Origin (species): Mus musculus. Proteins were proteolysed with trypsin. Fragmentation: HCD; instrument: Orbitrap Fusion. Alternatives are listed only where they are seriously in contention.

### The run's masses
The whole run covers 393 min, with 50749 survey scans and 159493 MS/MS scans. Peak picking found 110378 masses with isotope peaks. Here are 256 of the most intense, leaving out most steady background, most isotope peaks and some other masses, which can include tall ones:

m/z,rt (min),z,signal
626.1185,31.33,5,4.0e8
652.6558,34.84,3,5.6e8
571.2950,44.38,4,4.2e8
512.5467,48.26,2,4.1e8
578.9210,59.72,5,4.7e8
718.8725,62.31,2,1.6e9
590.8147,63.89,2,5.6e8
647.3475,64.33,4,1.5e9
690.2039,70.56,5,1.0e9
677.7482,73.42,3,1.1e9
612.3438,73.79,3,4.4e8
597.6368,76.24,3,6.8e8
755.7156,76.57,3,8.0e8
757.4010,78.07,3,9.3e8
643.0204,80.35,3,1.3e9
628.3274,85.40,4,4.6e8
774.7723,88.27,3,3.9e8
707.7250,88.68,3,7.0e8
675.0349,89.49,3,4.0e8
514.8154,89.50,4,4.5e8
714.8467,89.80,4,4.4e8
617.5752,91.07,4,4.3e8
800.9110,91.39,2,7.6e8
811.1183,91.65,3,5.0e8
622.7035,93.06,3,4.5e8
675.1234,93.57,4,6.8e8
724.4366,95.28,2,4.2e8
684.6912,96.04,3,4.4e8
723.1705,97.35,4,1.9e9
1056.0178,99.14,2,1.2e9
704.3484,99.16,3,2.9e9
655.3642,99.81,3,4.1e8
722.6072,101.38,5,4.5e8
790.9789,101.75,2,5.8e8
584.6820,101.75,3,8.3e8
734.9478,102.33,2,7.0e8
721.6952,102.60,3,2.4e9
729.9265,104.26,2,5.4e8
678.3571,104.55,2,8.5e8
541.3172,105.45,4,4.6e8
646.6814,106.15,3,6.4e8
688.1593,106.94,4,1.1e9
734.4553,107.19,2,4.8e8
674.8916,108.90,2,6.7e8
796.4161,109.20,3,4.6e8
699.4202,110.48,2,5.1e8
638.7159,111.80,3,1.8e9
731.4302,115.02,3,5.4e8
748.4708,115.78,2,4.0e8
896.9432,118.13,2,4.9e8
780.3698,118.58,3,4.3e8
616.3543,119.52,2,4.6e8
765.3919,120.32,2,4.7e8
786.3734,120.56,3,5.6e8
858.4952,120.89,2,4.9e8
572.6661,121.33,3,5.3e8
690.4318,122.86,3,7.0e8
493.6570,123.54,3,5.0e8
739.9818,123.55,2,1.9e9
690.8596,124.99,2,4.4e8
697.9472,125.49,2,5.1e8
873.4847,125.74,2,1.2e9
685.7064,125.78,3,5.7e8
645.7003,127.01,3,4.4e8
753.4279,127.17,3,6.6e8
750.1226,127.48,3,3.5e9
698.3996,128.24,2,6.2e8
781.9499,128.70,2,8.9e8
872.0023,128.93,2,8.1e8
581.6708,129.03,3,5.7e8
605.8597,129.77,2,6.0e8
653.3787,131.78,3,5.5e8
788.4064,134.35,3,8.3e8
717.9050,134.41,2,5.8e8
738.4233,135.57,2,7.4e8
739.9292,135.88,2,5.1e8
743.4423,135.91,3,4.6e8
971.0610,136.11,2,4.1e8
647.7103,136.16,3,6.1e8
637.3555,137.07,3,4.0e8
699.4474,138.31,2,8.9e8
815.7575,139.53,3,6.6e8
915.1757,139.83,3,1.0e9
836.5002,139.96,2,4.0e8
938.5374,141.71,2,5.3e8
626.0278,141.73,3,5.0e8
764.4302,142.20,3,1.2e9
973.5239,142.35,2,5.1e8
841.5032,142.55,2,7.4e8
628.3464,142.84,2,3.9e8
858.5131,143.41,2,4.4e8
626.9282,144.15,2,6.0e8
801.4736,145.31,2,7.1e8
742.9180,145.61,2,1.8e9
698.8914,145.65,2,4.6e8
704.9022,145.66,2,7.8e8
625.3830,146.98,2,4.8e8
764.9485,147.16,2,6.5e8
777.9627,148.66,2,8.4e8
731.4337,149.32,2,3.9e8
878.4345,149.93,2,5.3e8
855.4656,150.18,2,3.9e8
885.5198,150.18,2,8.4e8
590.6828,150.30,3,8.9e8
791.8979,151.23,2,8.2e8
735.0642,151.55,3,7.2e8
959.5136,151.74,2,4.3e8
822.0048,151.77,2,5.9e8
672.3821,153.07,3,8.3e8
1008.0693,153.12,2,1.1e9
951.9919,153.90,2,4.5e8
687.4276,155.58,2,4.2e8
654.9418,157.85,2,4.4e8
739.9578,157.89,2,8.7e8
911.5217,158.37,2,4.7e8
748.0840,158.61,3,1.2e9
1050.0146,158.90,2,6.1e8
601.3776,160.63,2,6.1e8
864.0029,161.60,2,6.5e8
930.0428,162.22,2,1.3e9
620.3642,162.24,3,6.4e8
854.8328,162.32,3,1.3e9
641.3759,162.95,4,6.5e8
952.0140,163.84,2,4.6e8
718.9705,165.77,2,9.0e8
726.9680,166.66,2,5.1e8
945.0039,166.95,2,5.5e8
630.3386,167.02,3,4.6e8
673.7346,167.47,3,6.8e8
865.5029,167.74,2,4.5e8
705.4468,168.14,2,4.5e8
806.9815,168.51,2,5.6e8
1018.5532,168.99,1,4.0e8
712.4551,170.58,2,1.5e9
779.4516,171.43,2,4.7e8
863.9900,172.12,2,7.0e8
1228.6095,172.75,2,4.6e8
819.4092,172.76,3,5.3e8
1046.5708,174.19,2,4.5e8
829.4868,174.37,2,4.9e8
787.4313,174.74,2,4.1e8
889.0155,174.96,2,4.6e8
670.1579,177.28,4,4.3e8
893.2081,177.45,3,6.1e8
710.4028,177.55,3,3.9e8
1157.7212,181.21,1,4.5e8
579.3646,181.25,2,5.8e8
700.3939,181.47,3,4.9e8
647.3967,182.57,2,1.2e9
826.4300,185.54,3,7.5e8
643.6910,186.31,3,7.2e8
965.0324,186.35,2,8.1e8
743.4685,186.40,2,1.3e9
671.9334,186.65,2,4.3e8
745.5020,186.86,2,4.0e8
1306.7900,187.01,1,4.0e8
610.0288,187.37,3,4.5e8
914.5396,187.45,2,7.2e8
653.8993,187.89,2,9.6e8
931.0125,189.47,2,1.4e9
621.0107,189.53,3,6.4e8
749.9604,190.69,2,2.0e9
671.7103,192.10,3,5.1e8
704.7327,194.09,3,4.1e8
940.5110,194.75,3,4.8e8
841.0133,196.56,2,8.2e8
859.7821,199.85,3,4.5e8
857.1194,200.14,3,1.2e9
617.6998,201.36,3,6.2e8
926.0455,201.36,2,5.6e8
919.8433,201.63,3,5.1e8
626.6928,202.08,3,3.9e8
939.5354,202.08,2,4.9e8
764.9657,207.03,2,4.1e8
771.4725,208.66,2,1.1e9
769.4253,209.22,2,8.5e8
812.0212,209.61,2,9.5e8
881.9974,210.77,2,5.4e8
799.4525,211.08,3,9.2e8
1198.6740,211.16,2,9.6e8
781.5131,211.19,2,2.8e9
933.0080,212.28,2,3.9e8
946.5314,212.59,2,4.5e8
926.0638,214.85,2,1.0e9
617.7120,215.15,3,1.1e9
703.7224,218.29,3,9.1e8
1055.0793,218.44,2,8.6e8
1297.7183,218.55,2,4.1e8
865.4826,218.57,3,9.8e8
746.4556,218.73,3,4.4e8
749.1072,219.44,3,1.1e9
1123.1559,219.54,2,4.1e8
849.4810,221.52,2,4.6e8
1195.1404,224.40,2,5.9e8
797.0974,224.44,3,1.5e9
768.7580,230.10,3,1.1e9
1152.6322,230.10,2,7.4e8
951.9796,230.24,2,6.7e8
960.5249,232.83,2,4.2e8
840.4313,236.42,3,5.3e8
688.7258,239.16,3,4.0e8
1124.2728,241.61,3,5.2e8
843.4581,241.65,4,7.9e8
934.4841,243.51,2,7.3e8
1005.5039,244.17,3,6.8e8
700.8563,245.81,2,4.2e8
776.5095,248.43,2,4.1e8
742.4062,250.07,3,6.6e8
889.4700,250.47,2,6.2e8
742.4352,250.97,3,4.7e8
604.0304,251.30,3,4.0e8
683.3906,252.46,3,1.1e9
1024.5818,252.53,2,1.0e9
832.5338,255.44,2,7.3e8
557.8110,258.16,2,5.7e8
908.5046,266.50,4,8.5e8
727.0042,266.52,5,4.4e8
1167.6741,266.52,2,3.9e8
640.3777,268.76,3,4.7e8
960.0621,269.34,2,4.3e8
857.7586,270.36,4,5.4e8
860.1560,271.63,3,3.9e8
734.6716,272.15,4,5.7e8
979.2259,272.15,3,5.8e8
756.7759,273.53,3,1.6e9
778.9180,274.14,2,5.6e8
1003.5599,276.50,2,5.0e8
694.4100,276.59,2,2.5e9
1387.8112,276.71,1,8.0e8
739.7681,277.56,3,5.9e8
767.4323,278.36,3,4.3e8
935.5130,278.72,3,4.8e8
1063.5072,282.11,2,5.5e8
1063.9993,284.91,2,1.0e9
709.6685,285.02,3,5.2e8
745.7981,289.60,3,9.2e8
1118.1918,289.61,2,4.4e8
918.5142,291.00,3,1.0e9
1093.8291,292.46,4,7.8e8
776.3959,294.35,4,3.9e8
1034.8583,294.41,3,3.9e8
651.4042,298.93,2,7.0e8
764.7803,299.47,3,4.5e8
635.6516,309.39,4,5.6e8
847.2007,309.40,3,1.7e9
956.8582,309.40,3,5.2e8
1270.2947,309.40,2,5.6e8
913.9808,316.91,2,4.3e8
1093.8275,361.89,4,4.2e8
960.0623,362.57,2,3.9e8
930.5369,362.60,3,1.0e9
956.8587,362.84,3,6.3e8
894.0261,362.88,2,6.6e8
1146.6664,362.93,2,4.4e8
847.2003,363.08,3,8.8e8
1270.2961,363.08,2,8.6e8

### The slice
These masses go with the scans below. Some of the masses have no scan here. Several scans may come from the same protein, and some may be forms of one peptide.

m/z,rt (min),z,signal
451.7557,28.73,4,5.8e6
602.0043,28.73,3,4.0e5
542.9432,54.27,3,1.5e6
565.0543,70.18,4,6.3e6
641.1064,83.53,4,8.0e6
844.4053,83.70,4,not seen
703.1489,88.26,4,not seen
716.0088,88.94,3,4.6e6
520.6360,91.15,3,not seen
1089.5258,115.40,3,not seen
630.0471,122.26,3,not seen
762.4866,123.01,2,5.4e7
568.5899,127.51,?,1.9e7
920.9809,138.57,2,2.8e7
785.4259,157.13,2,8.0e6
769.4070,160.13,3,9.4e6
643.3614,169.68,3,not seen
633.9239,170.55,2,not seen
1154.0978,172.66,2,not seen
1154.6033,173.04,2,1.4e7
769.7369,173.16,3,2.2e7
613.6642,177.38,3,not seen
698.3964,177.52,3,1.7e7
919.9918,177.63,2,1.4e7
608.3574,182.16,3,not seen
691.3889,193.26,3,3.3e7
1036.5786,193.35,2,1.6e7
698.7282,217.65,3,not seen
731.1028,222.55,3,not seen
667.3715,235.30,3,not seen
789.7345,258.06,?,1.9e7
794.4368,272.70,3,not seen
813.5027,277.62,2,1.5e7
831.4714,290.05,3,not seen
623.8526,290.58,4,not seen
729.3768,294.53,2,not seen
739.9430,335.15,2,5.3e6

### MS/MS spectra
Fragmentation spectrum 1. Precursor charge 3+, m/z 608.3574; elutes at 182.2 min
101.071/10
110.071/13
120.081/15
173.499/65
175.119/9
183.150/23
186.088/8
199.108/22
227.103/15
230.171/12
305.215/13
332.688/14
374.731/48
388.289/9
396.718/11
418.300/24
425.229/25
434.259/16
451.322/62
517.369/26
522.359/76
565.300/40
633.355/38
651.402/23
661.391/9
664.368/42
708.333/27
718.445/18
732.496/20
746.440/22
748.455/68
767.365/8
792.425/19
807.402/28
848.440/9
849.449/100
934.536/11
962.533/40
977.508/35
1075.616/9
Peptide: [TMTpro]-EMVQGLLPEAK[TMTpro] [99%]
Peak identities: 101.071 is imm Q, 186.088 is QG internal, 199.108 is PE-28 internal, 227.103 is PE internal, 305.215 is intact tag, 374.731 is y4^2+, 434.259 is b1, 451.322 is y1, 522.359 is y2, 565.300 is b2, 651.402 is y3, 664.368 is b3, 748.455 is y4, 792.425 is b4, 849.449 is b5, 934.536 is a6, 962.533 is b6, 1075.616 is b7

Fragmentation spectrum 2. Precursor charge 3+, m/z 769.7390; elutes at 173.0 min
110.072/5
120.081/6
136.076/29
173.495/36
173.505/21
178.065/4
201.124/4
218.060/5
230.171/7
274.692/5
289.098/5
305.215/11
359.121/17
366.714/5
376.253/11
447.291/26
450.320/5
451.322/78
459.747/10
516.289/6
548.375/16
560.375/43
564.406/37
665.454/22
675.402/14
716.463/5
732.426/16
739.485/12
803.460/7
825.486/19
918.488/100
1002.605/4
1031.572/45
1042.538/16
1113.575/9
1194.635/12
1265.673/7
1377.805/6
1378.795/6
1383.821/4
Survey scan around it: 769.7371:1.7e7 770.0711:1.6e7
Peptide: [TMTpro]-AALN[Deamidated]GADIYAGC[Carbamidomethyl]C[Carbamidomethyl]TLK[TMTpro] [99%]
Peak identities: 136.076 is imm Y, 218.060 is GC[Carbamidomethyl] internal, 289.098 is AGC[Carbamidomethyl] internal, 305.215 is intact tag, 359.121 is N[Deamidated]GAD internal, 376.253 is b1, 447.291 is b2, 451.322 is y1, 560.375 is b3, 564.406 is y2, 665.454 is y3, 675.402 is b4, 732.426 is b5, 803.460 is b6, 825.486 is y4, 918.488 is b7, 1031.572 is b8, 1042.538 is y6, 1113.575 is y7, 1194.635 is b9, 1265.673 is b10

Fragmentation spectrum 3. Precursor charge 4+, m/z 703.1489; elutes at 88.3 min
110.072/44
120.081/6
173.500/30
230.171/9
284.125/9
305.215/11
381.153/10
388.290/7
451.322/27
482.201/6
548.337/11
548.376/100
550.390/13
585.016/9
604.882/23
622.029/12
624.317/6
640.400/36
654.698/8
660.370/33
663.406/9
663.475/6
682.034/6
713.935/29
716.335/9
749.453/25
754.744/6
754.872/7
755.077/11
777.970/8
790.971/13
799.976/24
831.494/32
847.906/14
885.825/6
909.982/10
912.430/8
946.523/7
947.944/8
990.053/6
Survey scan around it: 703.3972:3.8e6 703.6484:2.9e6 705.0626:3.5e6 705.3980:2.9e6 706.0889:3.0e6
Peptide: [TMTpro]-K[TMTpro]TQELAFATHQDPADPK[TMTpro] [99%]
Peak identities: 110.072 is imm H, 120.081 is imm F, 284.125 is DPA internal, 305.215 is intact tag, 381.153 is HQD internal, 451.322 is y1, 482.201 is THQD internal, 548.337 is b4^2+, 548.376 is y2, 604.882 is b5^2+, 622.029 is b11^3+, 640.400 is b6^2+, 660.370 is b12^3+, 663.406 is y3, 713.935 is b7^2+, 749.453 is b8^2+, 754.744 is b15^3+, 755.077 is b15^3+ iso1, 790.971 is b9-18^2+, 799.976 is b9^2+, 831.494 is y5, 946.523 is y6, 990.053 is b12^2+

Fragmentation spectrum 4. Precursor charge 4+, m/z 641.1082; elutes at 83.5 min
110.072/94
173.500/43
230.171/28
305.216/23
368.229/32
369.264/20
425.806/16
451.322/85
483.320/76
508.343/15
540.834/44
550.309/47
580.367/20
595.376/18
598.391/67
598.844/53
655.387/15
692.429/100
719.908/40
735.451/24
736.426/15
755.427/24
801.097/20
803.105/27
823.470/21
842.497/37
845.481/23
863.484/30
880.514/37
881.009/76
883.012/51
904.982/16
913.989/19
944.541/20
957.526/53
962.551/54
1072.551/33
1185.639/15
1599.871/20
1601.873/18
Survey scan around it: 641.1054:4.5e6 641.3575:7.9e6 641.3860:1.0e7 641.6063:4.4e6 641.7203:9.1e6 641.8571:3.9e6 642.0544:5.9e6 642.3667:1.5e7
Peptide: [TMTpro]-NK[TMTpro]TEDLEATSEHFK[TMTpro] [98%]
Peak identities: 110.072 is imm H, 305.216 is intact tag, 368.229 is y3^2+, 451.322 is y1, 598.391 is y2, 598.844 is b5^2+, 655.387 is b6^2+, 719.908 is b7^2+, 735.451 is y3, 755.427 is b8^2+, 904.982 is b11-18^2+, 913.989 is b11^2+

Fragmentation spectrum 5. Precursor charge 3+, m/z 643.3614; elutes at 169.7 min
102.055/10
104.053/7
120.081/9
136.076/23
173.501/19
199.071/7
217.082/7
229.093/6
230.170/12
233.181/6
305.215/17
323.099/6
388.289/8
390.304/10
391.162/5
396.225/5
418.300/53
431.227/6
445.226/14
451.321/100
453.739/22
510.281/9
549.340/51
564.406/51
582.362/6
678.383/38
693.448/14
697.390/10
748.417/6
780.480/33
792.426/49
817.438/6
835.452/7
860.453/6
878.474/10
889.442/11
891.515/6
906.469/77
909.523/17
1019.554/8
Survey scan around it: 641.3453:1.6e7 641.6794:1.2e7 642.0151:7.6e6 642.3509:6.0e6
Peptide: [TMTpro]-IMENNLESELK[TMTpro] [99%]
Peak identities: 102.055 is imm E, 104.053 is imm M, 199.071 is ES-18 internal, 217.082 is ES internal, 229.093 is NN internal, 305.215 is intact tag, 390.304 is a1, 418.300 is b1, 451.321 is y1, 549.340 is b2, 564.406 is y2, 678.383 is b3, 693.448 is y3, 780.480 is y4, 792.426 is b4, 878.474 is a5, 889.442 is b5-17, 891.515 is y5-18, 906.469 is b5, 909.523 is y5, 1019.554 is b6

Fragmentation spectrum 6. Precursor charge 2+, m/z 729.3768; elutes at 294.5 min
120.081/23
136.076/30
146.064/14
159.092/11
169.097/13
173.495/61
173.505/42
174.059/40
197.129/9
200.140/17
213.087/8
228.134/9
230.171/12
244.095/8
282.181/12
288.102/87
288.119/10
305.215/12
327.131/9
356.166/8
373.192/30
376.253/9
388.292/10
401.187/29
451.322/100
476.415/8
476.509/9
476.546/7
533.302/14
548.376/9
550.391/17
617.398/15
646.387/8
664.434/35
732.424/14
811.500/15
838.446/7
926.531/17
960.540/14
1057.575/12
Peptide: [Acetyl]-MNIMDFNVK[TMTpro] [99%]
Peak identities: 120.081 is imm F, 146.064 is a1, 174.059 is b1, 200.140 is NI-28 internal, 228.134 is NI internal, 288.102 is b2, 305.215 is intact tag, 373.192 is a3, 401.187 is b3, 451.322 is y1, 550.391 is y2, 664.434 is y3, 811.500 is y4, 926.531 is y5, 1057.575 is y6

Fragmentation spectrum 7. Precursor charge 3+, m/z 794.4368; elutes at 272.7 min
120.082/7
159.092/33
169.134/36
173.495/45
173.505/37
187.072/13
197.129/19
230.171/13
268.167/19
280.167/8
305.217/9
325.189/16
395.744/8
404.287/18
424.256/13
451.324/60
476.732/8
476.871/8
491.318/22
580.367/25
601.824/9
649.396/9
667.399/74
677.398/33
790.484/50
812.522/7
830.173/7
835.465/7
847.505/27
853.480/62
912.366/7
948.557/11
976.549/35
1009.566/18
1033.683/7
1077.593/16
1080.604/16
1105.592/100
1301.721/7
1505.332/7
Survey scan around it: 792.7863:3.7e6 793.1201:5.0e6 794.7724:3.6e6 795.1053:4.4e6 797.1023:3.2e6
Peptide: [TMTpro]-VSWLGEEPVAGVWSEK[TMTpro] [99%]
Peak identities: 159.092 is imm W, 169.134 is PV-28 internal, 187.072 is GE internal, 197.129 is PV internal, 268.167 is PVA internal, 305.217 is intact tag, 325.189 is PVAG internal, 404.287 is b1, 424.256 is PVAGV internal, 451.324 is y1, 491.318 is b2, 580.367 is y2, 667.399 is y3, 677.398 is b3, 790.484 is b4, 835.465 is y4-18, 847.505 is b5, 853.480 is y4, 948.557 is a6, 976.549 is b6, 1009.566 is y6, 1077.593 is a7, 1080.604 is y7, 1105.592 is b7, 1301.721 is b9

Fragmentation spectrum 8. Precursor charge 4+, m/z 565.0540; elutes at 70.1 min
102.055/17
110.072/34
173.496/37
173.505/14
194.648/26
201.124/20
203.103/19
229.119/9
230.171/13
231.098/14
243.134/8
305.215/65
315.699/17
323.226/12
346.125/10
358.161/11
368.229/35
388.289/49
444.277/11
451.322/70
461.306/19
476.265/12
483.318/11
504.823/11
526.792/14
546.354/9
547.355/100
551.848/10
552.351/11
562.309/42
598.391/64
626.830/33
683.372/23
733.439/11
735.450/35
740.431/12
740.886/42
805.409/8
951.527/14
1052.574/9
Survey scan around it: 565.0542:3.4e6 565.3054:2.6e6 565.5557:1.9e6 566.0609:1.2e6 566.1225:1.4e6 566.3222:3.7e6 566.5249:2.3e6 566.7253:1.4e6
Relative to scan 4, this peptide measures about 304.22 Da lighter. Shared peaks include that scan's y1, y2, y3 and y3^2+.
Peptide: NK[TMTpro]TEDLEATSEHFK[TMTpro] [99%]
Peak identities: 102.055 is imm E, 110.072 is imm H, 201.124 is DL-28 internal, 203.103 is TE-28 internal, 229.119 is DL internal, 231.098 is TE internal, 243.134 is LE internal, 305.215 is intact tag, 315.699 is b3-18^2+, 346.125 is TED internal, 358.161 is EDL internal, 368.229 is y3^2+, 451.322 is y1, 476.265 is y5^2+, 526.792 is y6^2+, 547.355 is b2, 562.309 is y7^2+, 598.391 is y2, 626.830 is y8^2+, 683.372 is y9^2+, 735.450 is y3, 740.886 is y10^2+, 805.409 is y11^2+, 951.527 is y5, 1052.574 is y6

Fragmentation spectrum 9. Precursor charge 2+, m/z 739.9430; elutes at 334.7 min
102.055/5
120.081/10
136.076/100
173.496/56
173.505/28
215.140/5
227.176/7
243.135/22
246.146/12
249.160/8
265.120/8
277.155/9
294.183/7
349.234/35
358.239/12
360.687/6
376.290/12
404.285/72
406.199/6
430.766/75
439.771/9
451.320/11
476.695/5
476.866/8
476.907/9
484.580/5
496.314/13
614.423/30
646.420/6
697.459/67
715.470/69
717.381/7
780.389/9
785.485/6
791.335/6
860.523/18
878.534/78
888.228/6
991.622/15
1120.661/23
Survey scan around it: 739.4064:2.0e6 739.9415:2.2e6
Peptide: [TMTpro]-VPITYLELLN [99%]
Peak identities: 102.055 is imm E, 136.076 is imm Y, 215.140 is IT internal, 227.176 is LL internal, 243.135 is LE internal, 246.146 is y2, 249.160 is YL-28 internal, 265.120 is TY internal, 277.155 is YL internal, 376.290 is a1, 404.285 is b1, 406.199 is YLE internal, 614.423 is b3, 697.459 is b4-18, 715.470 is b4, 717.381 is PITYLE internal, 860.523 is b5-18, 878.534 is b5, 991.622 is b6, 1120.661 is b7

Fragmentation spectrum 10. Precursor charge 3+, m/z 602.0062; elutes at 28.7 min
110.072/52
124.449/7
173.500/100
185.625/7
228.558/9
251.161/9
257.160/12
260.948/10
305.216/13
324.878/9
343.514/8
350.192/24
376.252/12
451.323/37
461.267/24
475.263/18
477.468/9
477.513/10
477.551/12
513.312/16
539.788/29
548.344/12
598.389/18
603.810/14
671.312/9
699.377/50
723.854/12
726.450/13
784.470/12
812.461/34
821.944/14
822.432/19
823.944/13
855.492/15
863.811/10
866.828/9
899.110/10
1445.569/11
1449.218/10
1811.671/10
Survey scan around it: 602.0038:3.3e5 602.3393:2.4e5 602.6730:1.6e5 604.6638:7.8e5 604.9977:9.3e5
Peptide: [TMTpro]-AHGELHEQFK[TMTpro] [99%]
Peak identities: 110.072 is imm H, 257.160 is b2^2+, 305.216 is intact tag, 350.192 is b4^2+, 376.252 is b1, 451.323 is y1, 475.263 is b6^2+, 513.312 is b2, 539.788 is b7^2+, 598.389 is y2, 603.810 is b8^2+, 699.377 is b4, 726.450 is y3, 784.470 is a5, 812.461 is b5, 855.492 is y4

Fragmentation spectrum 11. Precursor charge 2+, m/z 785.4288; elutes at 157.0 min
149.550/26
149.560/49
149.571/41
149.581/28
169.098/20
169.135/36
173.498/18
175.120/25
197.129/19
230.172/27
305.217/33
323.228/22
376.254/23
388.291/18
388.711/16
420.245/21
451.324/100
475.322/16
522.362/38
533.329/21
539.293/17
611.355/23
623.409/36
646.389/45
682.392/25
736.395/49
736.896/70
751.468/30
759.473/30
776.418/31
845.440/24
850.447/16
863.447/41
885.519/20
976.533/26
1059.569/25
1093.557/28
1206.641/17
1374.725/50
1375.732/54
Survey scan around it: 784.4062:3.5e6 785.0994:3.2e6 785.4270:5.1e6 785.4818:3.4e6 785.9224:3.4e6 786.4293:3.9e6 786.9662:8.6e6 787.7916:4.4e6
Peptide: [TMTpro]-READSAVHGAPR [35%]; alternatively [TMTpro]-EGMLQRFAGTR [10%]
Peak identities (best match): 175.120 is y1, 305.217 is intact tag, 388.711 is y8-18^2+, 776.418 is b4, 845.440 is b5-18, 863.447 is b5

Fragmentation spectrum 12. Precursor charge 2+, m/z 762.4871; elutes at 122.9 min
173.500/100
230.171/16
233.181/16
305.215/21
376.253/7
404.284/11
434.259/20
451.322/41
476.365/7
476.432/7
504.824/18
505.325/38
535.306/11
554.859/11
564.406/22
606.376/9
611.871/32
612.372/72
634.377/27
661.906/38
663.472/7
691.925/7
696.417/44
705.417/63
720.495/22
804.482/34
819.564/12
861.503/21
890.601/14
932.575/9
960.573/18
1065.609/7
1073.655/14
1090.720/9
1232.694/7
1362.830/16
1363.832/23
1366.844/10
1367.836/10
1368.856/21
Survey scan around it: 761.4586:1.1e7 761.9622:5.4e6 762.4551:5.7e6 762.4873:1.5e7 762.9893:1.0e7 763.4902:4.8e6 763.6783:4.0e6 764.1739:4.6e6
Peptide: [TMTpro]-ESILGGVLK[TMTpro] [99%]
Peak identities: 305.215 is intact tag, 434.259 is b1, 451.322 is y1, 564.406 is y2, 606.376 is a3, 634.377 is b3, 663.472 is y3, 720.495 is y4, 804.482 is b5, 861.503 is b6, 890.601 is y6, 932.575 is a7, 960.573 is b7, 1073.655 is b8, 1090.720 is y8

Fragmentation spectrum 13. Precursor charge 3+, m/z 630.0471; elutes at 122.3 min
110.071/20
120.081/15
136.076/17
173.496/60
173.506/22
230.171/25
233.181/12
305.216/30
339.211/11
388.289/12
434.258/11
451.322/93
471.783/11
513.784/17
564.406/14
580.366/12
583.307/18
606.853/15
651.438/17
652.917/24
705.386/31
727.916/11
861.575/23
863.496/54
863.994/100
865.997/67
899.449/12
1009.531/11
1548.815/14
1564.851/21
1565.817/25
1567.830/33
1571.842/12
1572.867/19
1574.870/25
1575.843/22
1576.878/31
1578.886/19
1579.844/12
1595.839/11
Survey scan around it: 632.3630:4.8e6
Peptide: [TMTpro]-YDSSLRPLSIK[TMTpro] with an M+1 precursor [99%]
Peak identities: 136.076 is imm Y, 305.216 is intact tag, 451.322 is y1, 513.784 is b6^2+, 564.406 is y2, 583.307 is b2, 651.438 is y3, 652.917 is y9^2+, 861.575 is y5, 1009.531 is b6-17

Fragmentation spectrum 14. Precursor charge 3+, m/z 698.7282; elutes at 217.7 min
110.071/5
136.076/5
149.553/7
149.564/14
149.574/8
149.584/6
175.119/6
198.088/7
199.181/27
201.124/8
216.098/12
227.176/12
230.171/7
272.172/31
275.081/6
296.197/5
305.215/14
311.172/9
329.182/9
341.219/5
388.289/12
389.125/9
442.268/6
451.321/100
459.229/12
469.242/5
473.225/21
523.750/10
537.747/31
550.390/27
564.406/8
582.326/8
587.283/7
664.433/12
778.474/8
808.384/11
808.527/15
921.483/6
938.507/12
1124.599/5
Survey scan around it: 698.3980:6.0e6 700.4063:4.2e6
Peptide: [TMTpro]-LC[Carbamidomethyl]N[Deamidated]DHEVLPFIK[TMTpro] [85%]
Peak identities: 110.071 is imm H, 305.215 is intact tag, 451.321 is y1, 473.225 is b5^2+, 537.747 is b6^2+, 564.406 is y2, 587.283 is b7^2+, 808.384 is b4, 808.527 is y4

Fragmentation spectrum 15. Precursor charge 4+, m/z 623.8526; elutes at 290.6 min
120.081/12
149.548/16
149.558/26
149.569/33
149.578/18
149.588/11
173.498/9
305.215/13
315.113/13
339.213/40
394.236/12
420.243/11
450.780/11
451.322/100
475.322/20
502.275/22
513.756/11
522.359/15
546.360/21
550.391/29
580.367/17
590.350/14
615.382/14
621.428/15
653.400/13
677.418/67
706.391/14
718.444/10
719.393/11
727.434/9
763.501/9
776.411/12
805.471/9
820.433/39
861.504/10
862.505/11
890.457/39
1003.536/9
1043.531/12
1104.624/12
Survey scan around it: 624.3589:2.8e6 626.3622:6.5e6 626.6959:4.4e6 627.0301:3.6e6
Peptide: [TMTpro]-GLAC[Carbamidomethyl]NPGC[Carbamidomethyl]IITQLLPEK[TMTpro] [90%]
Peak identities: 305.215 is intact tag, 315.113 is PGC[Carbamidomethyl] internal, 339.213 is y3^2+, 451.322 is y1, 475.322 is b2, 546.360 is b3, 580.367 is y2, 677.418 is y3, 706.391 is b4, 820.433 is b5
Probably mixed in: [TMTpro]-DIGEGNLSTAAAAALAAAAVK[TMTpro] (4+, m/z 624.11): 550.391 is y2, 590.350 is b3, 621.428 is y3, 719.393 is b4, 763.501 is y5, 776.411 is b5, 890.457 is b6, 1003.536 is b7

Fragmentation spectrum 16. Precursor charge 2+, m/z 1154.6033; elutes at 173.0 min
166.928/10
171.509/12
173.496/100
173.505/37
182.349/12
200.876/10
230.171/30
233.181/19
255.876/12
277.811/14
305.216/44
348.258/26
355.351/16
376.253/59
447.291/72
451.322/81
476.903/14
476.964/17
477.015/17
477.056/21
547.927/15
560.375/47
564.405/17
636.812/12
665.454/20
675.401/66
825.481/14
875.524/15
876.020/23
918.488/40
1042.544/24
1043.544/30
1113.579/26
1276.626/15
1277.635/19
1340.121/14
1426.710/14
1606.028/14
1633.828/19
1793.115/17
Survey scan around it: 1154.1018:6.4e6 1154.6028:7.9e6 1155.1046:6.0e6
Peptide: [TMTpro]-AALN[Deamidated]GADIYAGC[Carbamidomethyl]C[Carbamidomethyl]TLK[TMTpro] with an M+1 precursor [90%]
Peak identities: 305.216 is intact tag, 348.258 is a1, 376.253 is b1, 447.291 is b2, 451.322 is y1, 560.375 is b3, 564.405 is y2, 665.454 is y3, 675.401 is b4, 825.481 is y4, 918.488 is b7, 1042.544 is y6, 1043.544 is y6 iso1, 1113.579 is y7, 1276.626 is y8, 1277.635 is y8 iso1

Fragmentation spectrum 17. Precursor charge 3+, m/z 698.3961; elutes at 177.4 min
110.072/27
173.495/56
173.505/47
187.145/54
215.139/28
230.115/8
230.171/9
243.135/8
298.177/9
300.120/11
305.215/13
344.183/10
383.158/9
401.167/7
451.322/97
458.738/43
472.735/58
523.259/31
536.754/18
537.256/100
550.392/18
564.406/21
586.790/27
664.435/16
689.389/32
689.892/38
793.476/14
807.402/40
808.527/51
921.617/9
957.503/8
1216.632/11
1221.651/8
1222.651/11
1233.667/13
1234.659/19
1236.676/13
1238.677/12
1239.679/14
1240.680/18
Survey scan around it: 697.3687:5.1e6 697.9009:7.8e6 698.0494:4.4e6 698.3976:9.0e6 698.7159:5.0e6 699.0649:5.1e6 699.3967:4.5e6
Against scan 14, the neutral mass is about 1.00 Da lighter. The peaks in common include that scan's y1, y2 and y4. Moved by the same mass, divided by the ion's charge: scan 14's b4 to 807.402, b5^2+ to 472.735, b6^2+ to 537.256, b7^2+ to 586.790.
Peptide: [TMTpro]-LC[Carbamidomethyl]NDHEVLPFIK[TMTpro] [99%]
Peak identities: 110.072 is imm H, 305.215 is intact tag, 451.322 is y1, 472.735 is b5^2+, 537.256 is b6^2+, 564.406 is y2, 586.790 is b7^2+, 807.402 is b4, 808.527 is y4, 921.617 is y5

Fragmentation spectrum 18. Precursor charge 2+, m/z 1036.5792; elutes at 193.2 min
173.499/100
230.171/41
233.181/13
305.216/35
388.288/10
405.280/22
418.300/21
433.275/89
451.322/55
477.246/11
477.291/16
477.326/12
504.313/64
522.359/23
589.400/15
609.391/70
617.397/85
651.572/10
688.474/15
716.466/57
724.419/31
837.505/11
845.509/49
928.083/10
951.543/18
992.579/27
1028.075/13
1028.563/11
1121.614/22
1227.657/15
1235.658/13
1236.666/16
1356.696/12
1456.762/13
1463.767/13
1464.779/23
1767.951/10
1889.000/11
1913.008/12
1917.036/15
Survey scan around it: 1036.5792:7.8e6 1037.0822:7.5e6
Peptide: [TMTpro]-QALVEFENIDSAK[TMTpro] [99%]
Peak identities: 305.216 is intact tag, 405.280 is a1, 433.275 is b1, 451.322 is y1, 504.313 is b2, 522.359 is y2, 589.400 is a3, 609.391 is y3, 617.397 is b3, 688.474 is a4, 716.466 is b4, 724.419 is y4, 837.505 is y5, 845.509 is b5, 951.543 is y6, 992.579 is b6, 1028.075 is precursor-17^2+, 1121.614 is b7, 1227.657 is y8, 1235.658 is b8, 1236.666 is b8 iso1, 1356.696 is y9, 1463.767 is b10

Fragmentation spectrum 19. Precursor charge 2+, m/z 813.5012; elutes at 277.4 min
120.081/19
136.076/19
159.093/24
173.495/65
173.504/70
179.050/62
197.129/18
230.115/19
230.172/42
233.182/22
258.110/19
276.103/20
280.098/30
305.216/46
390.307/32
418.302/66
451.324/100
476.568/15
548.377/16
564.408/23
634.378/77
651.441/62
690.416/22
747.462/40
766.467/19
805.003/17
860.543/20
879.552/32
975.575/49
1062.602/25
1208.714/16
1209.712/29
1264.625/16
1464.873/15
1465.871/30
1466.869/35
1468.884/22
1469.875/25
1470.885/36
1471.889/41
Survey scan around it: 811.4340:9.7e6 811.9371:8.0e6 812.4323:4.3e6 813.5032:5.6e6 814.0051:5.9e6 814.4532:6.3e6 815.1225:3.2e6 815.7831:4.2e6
Peptide: [TMTpro]-ITDILDSIK[TMTpro] [99%]
Peak identities: 305.216 is intact tag, 390.307 is a1, 418.302 is b1, 451.324 is y1, 564.408 is y2, 634.378 is b3, 651.441 is y3, 747.462 is b4, 766.467 is y4, 860.543 is b5, 879.552 is y5, 975.575 is b6, 1062.602 is b7, 1208.714 is y8

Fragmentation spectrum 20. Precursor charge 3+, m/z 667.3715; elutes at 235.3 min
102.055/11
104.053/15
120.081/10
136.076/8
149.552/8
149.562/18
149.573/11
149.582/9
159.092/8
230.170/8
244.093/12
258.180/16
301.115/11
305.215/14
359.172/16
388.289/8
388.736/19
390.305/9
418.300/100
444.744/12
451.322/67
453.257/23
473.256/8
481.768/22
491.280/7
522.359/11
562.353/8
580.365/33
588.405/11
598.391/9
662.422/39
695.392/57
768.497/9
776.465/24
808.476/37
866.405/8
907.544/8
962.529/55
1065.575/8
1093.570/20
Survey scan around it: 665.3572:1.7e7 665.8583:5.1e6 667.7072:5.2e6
Peptide: [TMTpro]-LPFNEGMVLDEK[TMTpro] [99%]
Peak identities: 102.055 is imm E, 104.053 is imm M, 120.081 is imm F, 244.093 is NE internal, 301.115 is NEG internal, 305.215 is intact tag, 359.172 is PFN internal, 390.305 is a1, 418.300 is b1, 451.322 is y1, 562.353 is y2-18, 580.365 is y2, 662.422 is b3, 695.392 is y3, 776.465 is b4, 808.476 is y4, 907.544 is y5, 962.529 is b6, 1065.575 is a7, 1093.570 is b7

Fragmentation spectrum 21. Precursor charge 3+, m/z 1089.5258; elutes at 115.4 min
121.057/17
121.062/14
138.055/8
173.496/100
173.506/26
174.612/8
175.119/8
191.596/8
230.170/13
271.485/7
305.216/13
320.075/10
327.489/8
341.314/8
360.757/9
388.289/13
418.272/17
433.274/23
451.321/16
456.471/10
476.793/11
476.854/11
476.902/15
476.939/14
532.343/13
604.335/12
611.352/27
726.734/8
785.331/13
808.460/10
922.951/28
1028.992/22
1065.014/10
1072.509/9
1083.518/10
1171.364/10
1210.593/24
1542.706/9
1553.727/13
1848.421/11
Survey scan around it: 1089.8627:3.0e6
Peptide: [TMTpro]-QVFESDEAPDGSSYQDEQDDLK[TMTpro]R [90%]
Peak identities: 175.119 is y1, 305.216 is intact tag, 360.757 is y3^2+, 418.272 is y4^2+, 433.274 is b1, 532.343 is b2, 604.335 is y7^2+, 808.460 is b4, 922.951 is y13^2+, 1028.992 is y15^2+, 1083.518 is precursor-18^3+, 1210.593 is b8

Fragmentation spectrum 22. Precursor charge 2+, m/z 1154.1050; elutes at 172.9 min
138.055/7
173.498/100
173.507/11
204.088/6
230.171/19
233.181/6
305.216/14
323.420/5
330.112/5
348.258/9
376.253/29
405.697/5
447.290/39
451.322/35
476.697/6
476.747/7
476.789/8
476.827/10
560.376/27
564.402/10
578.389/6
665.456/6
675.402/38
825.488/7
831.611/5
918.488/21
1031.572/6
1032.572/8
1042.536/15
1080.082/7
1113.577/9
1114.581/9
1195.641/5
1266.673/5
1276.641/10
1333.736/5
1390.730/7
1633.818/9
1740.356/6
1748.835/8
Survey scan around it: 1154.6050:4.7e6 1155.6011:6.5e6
Same neutral mass as scan 2, in a different charge state and at about the same time. Shared peaks include that scan's b7, b8, y1, y2, y3, y4, y6 and y7.
Peptide: [TMTpro]-AALN[Deamidated]GADIYAGC[Carbamidomethyl]C[Carbamidomethyl]TLK[TMTpro] [99%]
Peak identities: 305.216 is intact tag, 348.258 is a1, 376.253 is b1, 447.290 is b2, 451.322 is y1, 560.376 is b3, 564.402 is y2, 665.456 is y3, 675.402 is b4, 825.488 is y4, 918.488 is b7, 1031.572 is b8, 1032.572 is b8 iso1, 1042.536 is y6, 1113.577 is y7, 1114.581 is y7 iso1, 1276.641 is y8

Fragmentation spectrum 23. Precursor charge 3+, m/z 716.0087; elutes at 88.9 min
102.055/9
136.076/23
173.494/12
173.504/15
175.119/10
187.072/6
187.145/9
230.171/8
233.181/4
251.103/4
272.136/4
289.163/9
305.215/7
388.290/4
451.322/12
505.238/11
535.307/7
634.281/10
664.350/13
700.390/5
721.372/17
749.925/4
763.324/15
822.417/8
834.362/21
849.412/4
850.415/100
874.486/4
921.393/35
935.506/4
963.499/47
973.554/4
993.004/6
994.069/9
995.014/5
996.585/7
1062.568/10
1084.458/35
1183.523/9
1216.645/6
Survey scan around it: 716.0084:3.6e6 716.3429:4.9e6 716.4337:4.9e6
Peptide: [TMTpro]-TEEGEIVYSAEESENR [99%]
Peak identities: 102.055 is imm E, 136.076 is imm Y, 175.119 is y1, 187.072 is EG internal, 251.103 is YS internal, 272.136 is y2-17, 289.163 is y2, 305.215 is intact tag, 505.238 is y4, 535.307 is b2, 634.281 is y5, 664.350 is b3, 721.372 is b4, 763.324 is y6, 822.417 is a5, 834.362 is y7, 850.415 is b5, 921.393 is y8, 935.506 is a6, 963.499 is b6, 1062.568 is b7, 1084.458 is y9, 1183.523 is y10

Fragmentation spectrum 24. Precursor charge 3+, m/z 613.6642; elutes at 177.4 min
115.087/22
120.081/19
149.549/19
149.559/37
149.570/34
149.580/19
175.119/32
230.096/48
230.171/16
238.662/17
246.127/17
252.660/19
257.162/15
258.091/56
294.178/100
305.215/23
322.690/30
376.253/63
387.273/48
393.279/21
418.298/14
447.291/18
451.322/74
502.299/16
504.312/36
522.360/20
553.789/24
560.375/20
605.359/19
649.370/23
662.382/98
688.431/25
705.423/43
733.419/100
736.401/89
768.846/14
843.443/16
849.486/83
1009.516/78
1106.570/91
Peptide: [TMTpro]-AQTGAPC[Carbamidomethyl]LSFDIVR [99%]
Peak identities: 120.081 is imm F, 175.119 is y1, 230.096 is PC[Carbamidomethyl]-28 internal, 257.162 is y2-17, 258.091 is PC[Carbamidomethyl] internal, 305.215 is intact tag, 376.253 is b1, 387.273 is y3, 502.299 is y4, 504.312 is b2, 553.789 is y9^2+, 605.359 is b3, 649.370 is y5, 662.382 is b4, 705.423 is a5, 733.419 is b5, 736.401 is y6, 849.486 is y7, 1009.516 is y8, 1106.570 is y9

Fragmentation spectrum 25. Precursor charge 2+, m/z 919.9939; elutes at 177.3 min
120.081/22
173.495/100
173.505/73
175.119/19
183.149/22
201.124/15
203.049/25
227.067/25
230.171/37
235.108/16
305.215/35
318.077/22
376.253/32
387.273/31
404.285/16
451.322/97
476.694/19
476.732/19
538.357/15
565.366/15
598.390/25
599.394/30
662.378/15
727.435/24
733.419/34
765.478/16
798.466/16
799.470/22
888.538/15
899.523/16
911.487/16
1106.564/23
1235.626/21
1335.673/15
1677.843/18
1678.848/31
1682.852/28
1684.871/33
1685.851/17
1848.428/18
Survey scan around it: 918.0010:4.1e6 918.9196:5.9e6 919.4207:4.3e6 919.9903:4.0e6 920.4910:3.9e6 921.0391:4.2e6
Same neutral mass as scan 24, at another charge and at about the same time. Shared peaks include that scan's b1, b4, b5, y1, y3 and y9.
Peptide: [TMTpro]-AQTGAPC[Carbamidomethyl]LSFDIVR [90%]
Peak identities: 120.081 is imm F, 175.119 is y1, 305.215 is intact tag, 376.253 is b1, 387.273 is y3, 662.378 is b4, 733.419 is b5, 911.487 is precursor-17^2+, 1106.564 is y9, 1335.673 is y12

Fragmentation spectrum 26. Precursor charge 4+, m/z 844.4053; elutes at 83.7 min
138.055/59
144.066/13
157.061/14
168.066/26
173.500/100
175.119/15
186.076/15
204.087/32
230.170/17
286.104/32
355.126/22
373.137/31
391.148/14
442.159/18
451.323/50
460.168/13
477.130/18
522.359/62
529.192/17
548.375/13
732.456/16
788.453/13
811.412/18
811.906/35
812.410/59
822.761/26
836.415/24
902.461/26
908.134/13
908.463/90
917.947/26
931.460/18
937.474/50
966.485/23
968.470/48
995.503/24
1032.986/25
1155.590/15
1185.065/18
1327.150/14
Peptide: [Acetyl]-SSSSSSSPK[TMTpro]EETYEEDREFESQAK[TMTpro] [90%]
Peak identities: 286.104 is b3-18, 373.137 is b4-18, 391.148 is b4, 451.323 is y1, 460.168 is b5-18, 522.359 is y2, 788.453 is PK[TMTpro]EE internal, 836.415 is y11^2+, 908.463 is y17^3+, 917.947 is y12^2+, 937.474 is y18^3+, 966.485 is y19^3+, 968.470 is y13^2+, 995.503 is y20^3+, 1032.986 is y14^2+

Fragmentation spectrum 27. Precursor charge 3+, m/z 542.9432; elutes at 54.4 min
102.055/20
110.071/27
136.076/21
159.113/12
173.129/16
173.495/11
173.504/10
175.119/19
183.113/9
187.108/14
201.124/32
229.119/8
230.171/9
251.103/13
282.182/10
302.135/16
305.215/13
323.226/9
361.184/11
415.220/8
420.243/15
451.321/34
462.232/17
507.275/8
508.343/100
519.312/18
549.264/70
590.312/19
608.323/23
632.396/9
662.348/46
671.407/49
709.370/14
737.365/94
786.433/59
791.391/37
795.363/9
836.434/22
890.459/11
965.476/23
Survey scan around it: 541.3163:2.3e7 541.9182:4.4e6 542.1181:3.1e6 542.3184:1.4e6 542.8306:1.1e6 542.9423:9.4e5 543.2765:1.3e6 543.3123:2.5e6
Peptide: [TMTpro]-DSTEVEISTGER [99%]
Peak identities: 102.055 is imm E, 173.129 is IS-28 internal, 175.119 is y1, 183.113 is IS-18 internal, 201.124 is IS internal, 229.119 is EV internal, 305.215 is intact tag, 361.184 is y3, 420.243 is b1, 462.232 is y4, 507.275 is b2, 549.264 is y5, 590.312 is b3-18, 608.323 is b3, 662.348 is y6, 709.370 is a4, 737.365 is b4, 791.391 is y7, 836.434 is b5, 890.459 is y8, 965.476 is b6

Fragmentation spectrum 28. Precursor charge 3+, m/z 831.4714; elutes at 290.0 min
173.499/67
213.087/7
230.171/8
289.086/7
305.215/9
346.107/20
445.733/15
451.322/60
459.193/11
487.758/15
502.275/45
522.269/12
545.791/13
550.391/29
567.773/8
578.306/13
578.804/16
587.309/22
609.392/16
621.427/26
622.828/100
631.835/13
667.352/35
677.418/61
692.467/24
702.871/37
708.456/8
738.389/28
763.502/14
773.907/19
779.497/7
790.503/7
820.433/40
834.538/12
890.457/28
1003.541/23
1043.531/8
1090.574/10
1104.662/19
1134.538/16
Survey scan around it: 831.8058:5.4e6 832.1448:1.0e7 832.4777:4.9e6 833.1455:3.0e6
The same neutral mass as scan 15, at another charge. The peaks in common include scan 15's b5, y1 and y3.
Peptide: [TMTpro]-GLAC[Carbamidomethyl]NPGC[Carbamidomethyl]IITQLLPEK[TMTpro] [90%]
Peak identities: 305.215 is intact tag, 451.322 is y1, 677.418 is y3, 790.503 is y4, 820.433 is b5, 1134.538 is b8
Probably mixed in: [TMTpro]-DIGEGNLSTAAAAALAAAAVK[TMTpro] (3+, m/z 831.81): 550.391 is y2, 621.427 is y3, 692.467 is y4, 763.502 is y5, 834.538 is y6, 890.457 is b6, 1003.541 is b7, 1090.574 is b8

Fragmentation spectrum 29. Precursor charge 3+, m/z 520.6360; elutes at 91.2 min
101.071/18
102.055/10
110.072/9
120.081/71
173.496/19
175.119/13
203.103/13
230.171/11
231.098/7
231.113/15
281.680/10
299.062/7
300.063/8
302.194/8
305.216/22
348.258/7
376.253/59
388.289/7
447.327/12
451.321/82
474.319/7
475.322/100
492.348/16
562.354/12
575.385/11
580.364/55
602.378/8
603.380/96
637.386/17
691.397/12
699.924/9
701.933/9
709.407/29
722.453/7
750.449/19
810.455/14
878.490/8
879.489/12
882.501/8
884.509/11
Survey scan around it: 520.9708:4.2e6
Peptide: [TMTpro]-AVQFTEEK[TMTpro] [99%]
Peak identities: 101.071 is imm Q, 102.055 is imm E, 120.081 is imm F, 203.103 is TE-28 internal, 231.098 is TE internal, 281.680 is y2-18^2+, 305.216 is intact tag, 348.258 is a1, 376.253 is b1, 447.327 is a2, 451.321 is y1, 475.322 is b2, 562.354 is y2-18, 575.385 is a3, 580.364 is y2, 603.380 is b3, 691.397 is y3-18, 709.407 is y3, 722.453 is a4, 750.449 is b4, 810.455 is y4

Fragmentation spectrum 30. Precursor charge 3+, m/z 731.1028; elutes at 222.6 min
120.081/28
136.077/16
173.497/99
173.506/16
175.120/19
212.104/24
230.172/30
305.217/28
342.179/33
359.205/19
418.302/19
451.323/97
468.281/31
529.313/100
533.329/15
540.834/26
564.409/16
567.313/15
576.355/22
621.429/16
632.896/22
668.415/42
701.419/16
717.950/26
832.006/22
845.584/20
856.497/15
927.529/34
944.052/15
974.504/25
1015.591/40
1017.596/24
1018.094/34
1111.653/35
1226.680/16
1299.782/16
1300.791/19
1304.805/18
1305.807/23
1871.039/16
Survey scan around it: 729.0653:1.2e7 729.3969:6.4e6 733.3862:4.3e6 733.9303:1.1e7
Peptide: [TMTpro]-LDK[TMTpro]DAIAVLDGIPSR [99%]
Peak identities: 175.120 is y1, 305.217 is intact tag, 342.179 is y3-17, 359.205 is y3, 418.302 is b1, 529.313 is y5, 533.329 is b2, 540.834 is b4^2+, 576.355 is b5^2+, 632.896 is b6^2+, 668.415 is b7^2+, 717.950 is b8^2+, 832.006 is b10^2+, 856.497 is y8, 927.529 is y9, 1111.653 is y11, 1226.680 is y12

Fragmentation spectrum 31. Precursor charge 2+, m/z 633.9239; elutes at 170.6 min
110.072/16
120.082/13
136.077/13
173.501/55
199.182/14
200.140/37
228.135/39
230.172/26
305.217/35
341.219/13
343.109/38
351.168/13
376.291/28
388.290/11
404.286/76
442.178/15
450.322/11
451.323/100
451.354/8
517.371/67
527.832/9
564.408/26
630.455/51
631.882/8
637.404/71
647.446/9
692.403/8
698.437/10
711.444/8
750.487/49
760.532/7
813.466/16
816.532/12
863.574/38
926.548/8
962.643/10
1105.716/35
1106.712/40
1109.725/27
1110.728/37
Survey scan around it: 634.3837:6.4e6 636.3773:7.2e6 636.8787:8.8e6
Peptide: no peptide assigned

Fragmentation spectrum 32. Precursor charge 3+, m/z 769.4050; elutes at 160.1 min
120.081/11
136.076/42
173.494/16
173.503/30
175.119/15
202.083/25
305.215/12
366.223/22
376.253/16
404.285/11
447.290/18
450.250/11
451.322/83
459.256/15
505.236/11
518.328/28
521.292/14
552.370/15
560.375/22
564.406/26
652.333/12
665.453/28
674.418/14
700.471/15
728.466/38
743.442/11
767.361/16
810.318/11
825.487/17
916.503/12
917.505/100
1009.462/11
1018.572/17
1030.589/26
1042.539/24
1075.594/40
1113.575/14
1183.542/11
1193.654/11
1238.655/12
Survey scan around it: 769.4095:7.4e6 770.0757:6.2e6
Against scan 2, this peptide measures about 1.00 Da lighter. Shared peaks include that scan's b2, b3, y1, y2, y3, y4, y6 and y7. Shifted by that mass: that scan's b7 to 917.505, b8 to 1030.589, b9 to 1193.654.
Peptide: [TMTpro]-AALNGADIYAGC[Carbamidomethyl]C[Carbamidomethyl]TLK[TMTpro] [90%]
Peak identities: 136.076 is imm Y, 305.215 is intact tag, 376.253 is b1, 447.290 is b2, 451.322 is y1, 560.375 is b3, 564.406 is y2, 665.453 is y3, 674.418 is b4, 825.487 is y4, 917.505 is b7, 1030.589 is b8, 1042.539 is y6, 1113.575 is y7, 1193.654 is b9

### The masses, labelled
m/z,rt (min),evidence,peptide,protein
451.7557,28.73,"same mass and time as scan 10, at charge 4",[TMTpro]-AHGELHEQFK[TMTpro],Dock7
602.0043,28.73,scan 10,[TMTpro]-AHGELHEQFK[TMTpro],Dock7
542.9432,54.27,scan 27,[TMTpro]-DSTEVEISTGER,Dock7
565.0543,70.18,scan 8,NK[TMTpro]TEDLEATSEHFK[TMTpro],Vamp8
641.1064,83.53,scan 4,[TMTpro]-NK[TMTpro]TEDLEATSEHFK[TMTpro],Vamp8
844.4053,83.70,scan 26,[Acetyl]-SSSSSSSPK[TMTpro]EETYEEDREFESQAK[TMTpro],Hnrnpll
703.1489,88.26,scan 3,[TMTpro]-K[TMTpro]TQELAFATHQDPADPK[TMTpro],Dock7
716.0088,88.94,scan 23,[TMTpro]-TEEGEIVYSAEESENR,Hnrnpll
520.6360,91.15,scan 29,[TMTpro]-AVQFTEEK[TMTpro],Sh3glb1 (or a close relative)
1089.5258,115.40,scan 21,[TMTpro]-QVFESDEAPDGSSYQDEQDDLK[TMTpro]R,Dock7
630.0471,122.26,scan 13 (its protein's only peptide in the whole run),[TMTpro]-YDSSLRPLSIK[TMTpro] with an M+1 precursor,Ca13 (rests on one peptide)
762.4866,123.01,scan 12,[TMTpro]-ESILGGVLK[TMTpro],Dock7
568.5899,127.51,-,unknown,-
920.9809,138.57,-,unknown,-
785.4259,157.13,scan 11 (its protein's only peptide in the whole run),[TMTpro]-READSAVHGAPR (only a guess),"Mfsd1, if the peptide is right (rests on one peptide)"
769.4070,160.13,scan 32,[TMTpro]-AALNGADIYAGC[Carbamidomethyl]C[Carbamidomethyl]TLK[TMTpro],Hnrnpll
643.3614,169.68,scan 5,[TMTpro]-IMENNLESELK[TMTpro],Dock7
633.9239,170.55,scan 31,unknown,-
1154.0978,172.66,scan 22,[TMTpro]-AALN[Deamidated]GADIYAGC[Carbamidomethyl]C[Carbamidomethyl]TLK[TMTpro],Hnrnpll
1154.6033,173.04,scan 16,[TMTpro]-AALN[Deamidated]GADIYAGC[Carbamidomethyl]C[Carbamidomethyl]TLK[TMTpro] with an M+1 precursor,Hnrnpll
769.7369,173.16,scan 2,[TMTpro]-AALN[Deamidated]GADIYAGC[Carbamidomethyl]C[Carbamidomethyl]TLK[TMTpro],Hnrnpll
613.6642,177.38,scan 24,[TMTpro]-AQTGAPC[Carbamidomethyl]LSFDIVR,Grwd1
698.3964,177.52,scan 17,[TMTpro]-LC[Carbamidomethyl]NDHEVLPFIK[TMTpro],Hnrnpll
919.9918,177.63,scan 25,[TMTpro]-AQTGAPC[Carbamidomethyl]LSFDIVR,Grwd1
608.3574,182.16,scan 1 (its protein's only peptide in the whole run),[TMTpro]-EMVQGLLPEAK[TMTpro],Ints11 (rests on one peptide)
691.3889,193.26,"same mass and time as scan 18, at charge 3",[TMTpro]-QALVEFENIDSAK[TMTpro],Hnrnpll
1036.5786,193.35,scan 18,[TMTpro]-QALVEFENIDSAK[TMTpro],Hnrnpll
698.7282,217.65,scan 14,[TMTpro]-LC[Carbamidomethyl]N[Deamidated]DHEVLPFIK[TMTpro],Hnrnpll
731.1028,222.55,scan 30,[TMTpro]-LDK[TMTpro]DAIAVLDGIPSR,Anapc7
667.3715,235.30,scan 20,[TMTpro]-LPFNEGMVLDEK[TMTpro],Abcb10
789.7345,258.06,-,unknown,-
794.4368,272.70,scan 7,[TMTpro]-VSWLGEEPVAGVWSEK[TMTpro],Grwd1
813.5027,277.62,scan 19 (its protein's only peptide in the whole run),[TMTpro]-ITDILDSIK[TMTpro],Ca13 (rests on one peptide)
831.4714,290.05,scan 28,[TMTpro]-GLAC[Carbamidomethyl]NPGC[Carbamidomethyl]IITQLLPEK[TMTpro],Gla
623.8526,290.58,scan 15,[TMTpro]-GLAC[Carbamidomethyl]NPGC[Carbamidomethyl]IITQLLPEK[TMTpro],Gla
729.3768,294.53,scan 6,[Acetyl]-MNIMDFNVK[TMTpro],Sh3glb1
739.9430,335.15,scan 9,[TMTpro]-VPITYLELLN,Sh3glb1

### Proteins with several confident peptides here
- Scans 2, 14, 16, 17, 18, 22, 23, 26 and 32: 5 peptides of Heterogeneous nuclear ribonucleoprotein L-like (Hnrnpll, Q921F4). These scans cover residues 2-25, 29-44, 162-174, 272-287 and 522-533 of its 591 residues.
- Scans 3, 5, 10, 12, 21 and 27: 6 peptides of Dedicator of cytokinesis protein 7 (Dock7, Q8R1A4). These scans cover residues 156-178, 418-429, 761-771, 1491-1499, 1943-1952 and 1993-2009 of its 2130 residues.
- Scans 6, 9 and 29: 3 peptides of Endophilin-B1 (Sh3glb1, Q9JK48). These scans cover residues 1-9, 22-29 and 356-365 of its 365 residues. 1 of the peptides could also come from a close relative.
- Scans 7, 24 and 25: 2 peptides of Glutamate-rich WD repeat-containing protein 1 (Grwd1, Q810D6). These scans cover residues 60-73 and 157-172 of its 446 residues.
- Scans 13 and 19: 2 peptides of Carbonic anhydrase 13 (Ca13, Q9D6N1). These scans cover residues 41-51 and 161-169 of its 262 residues.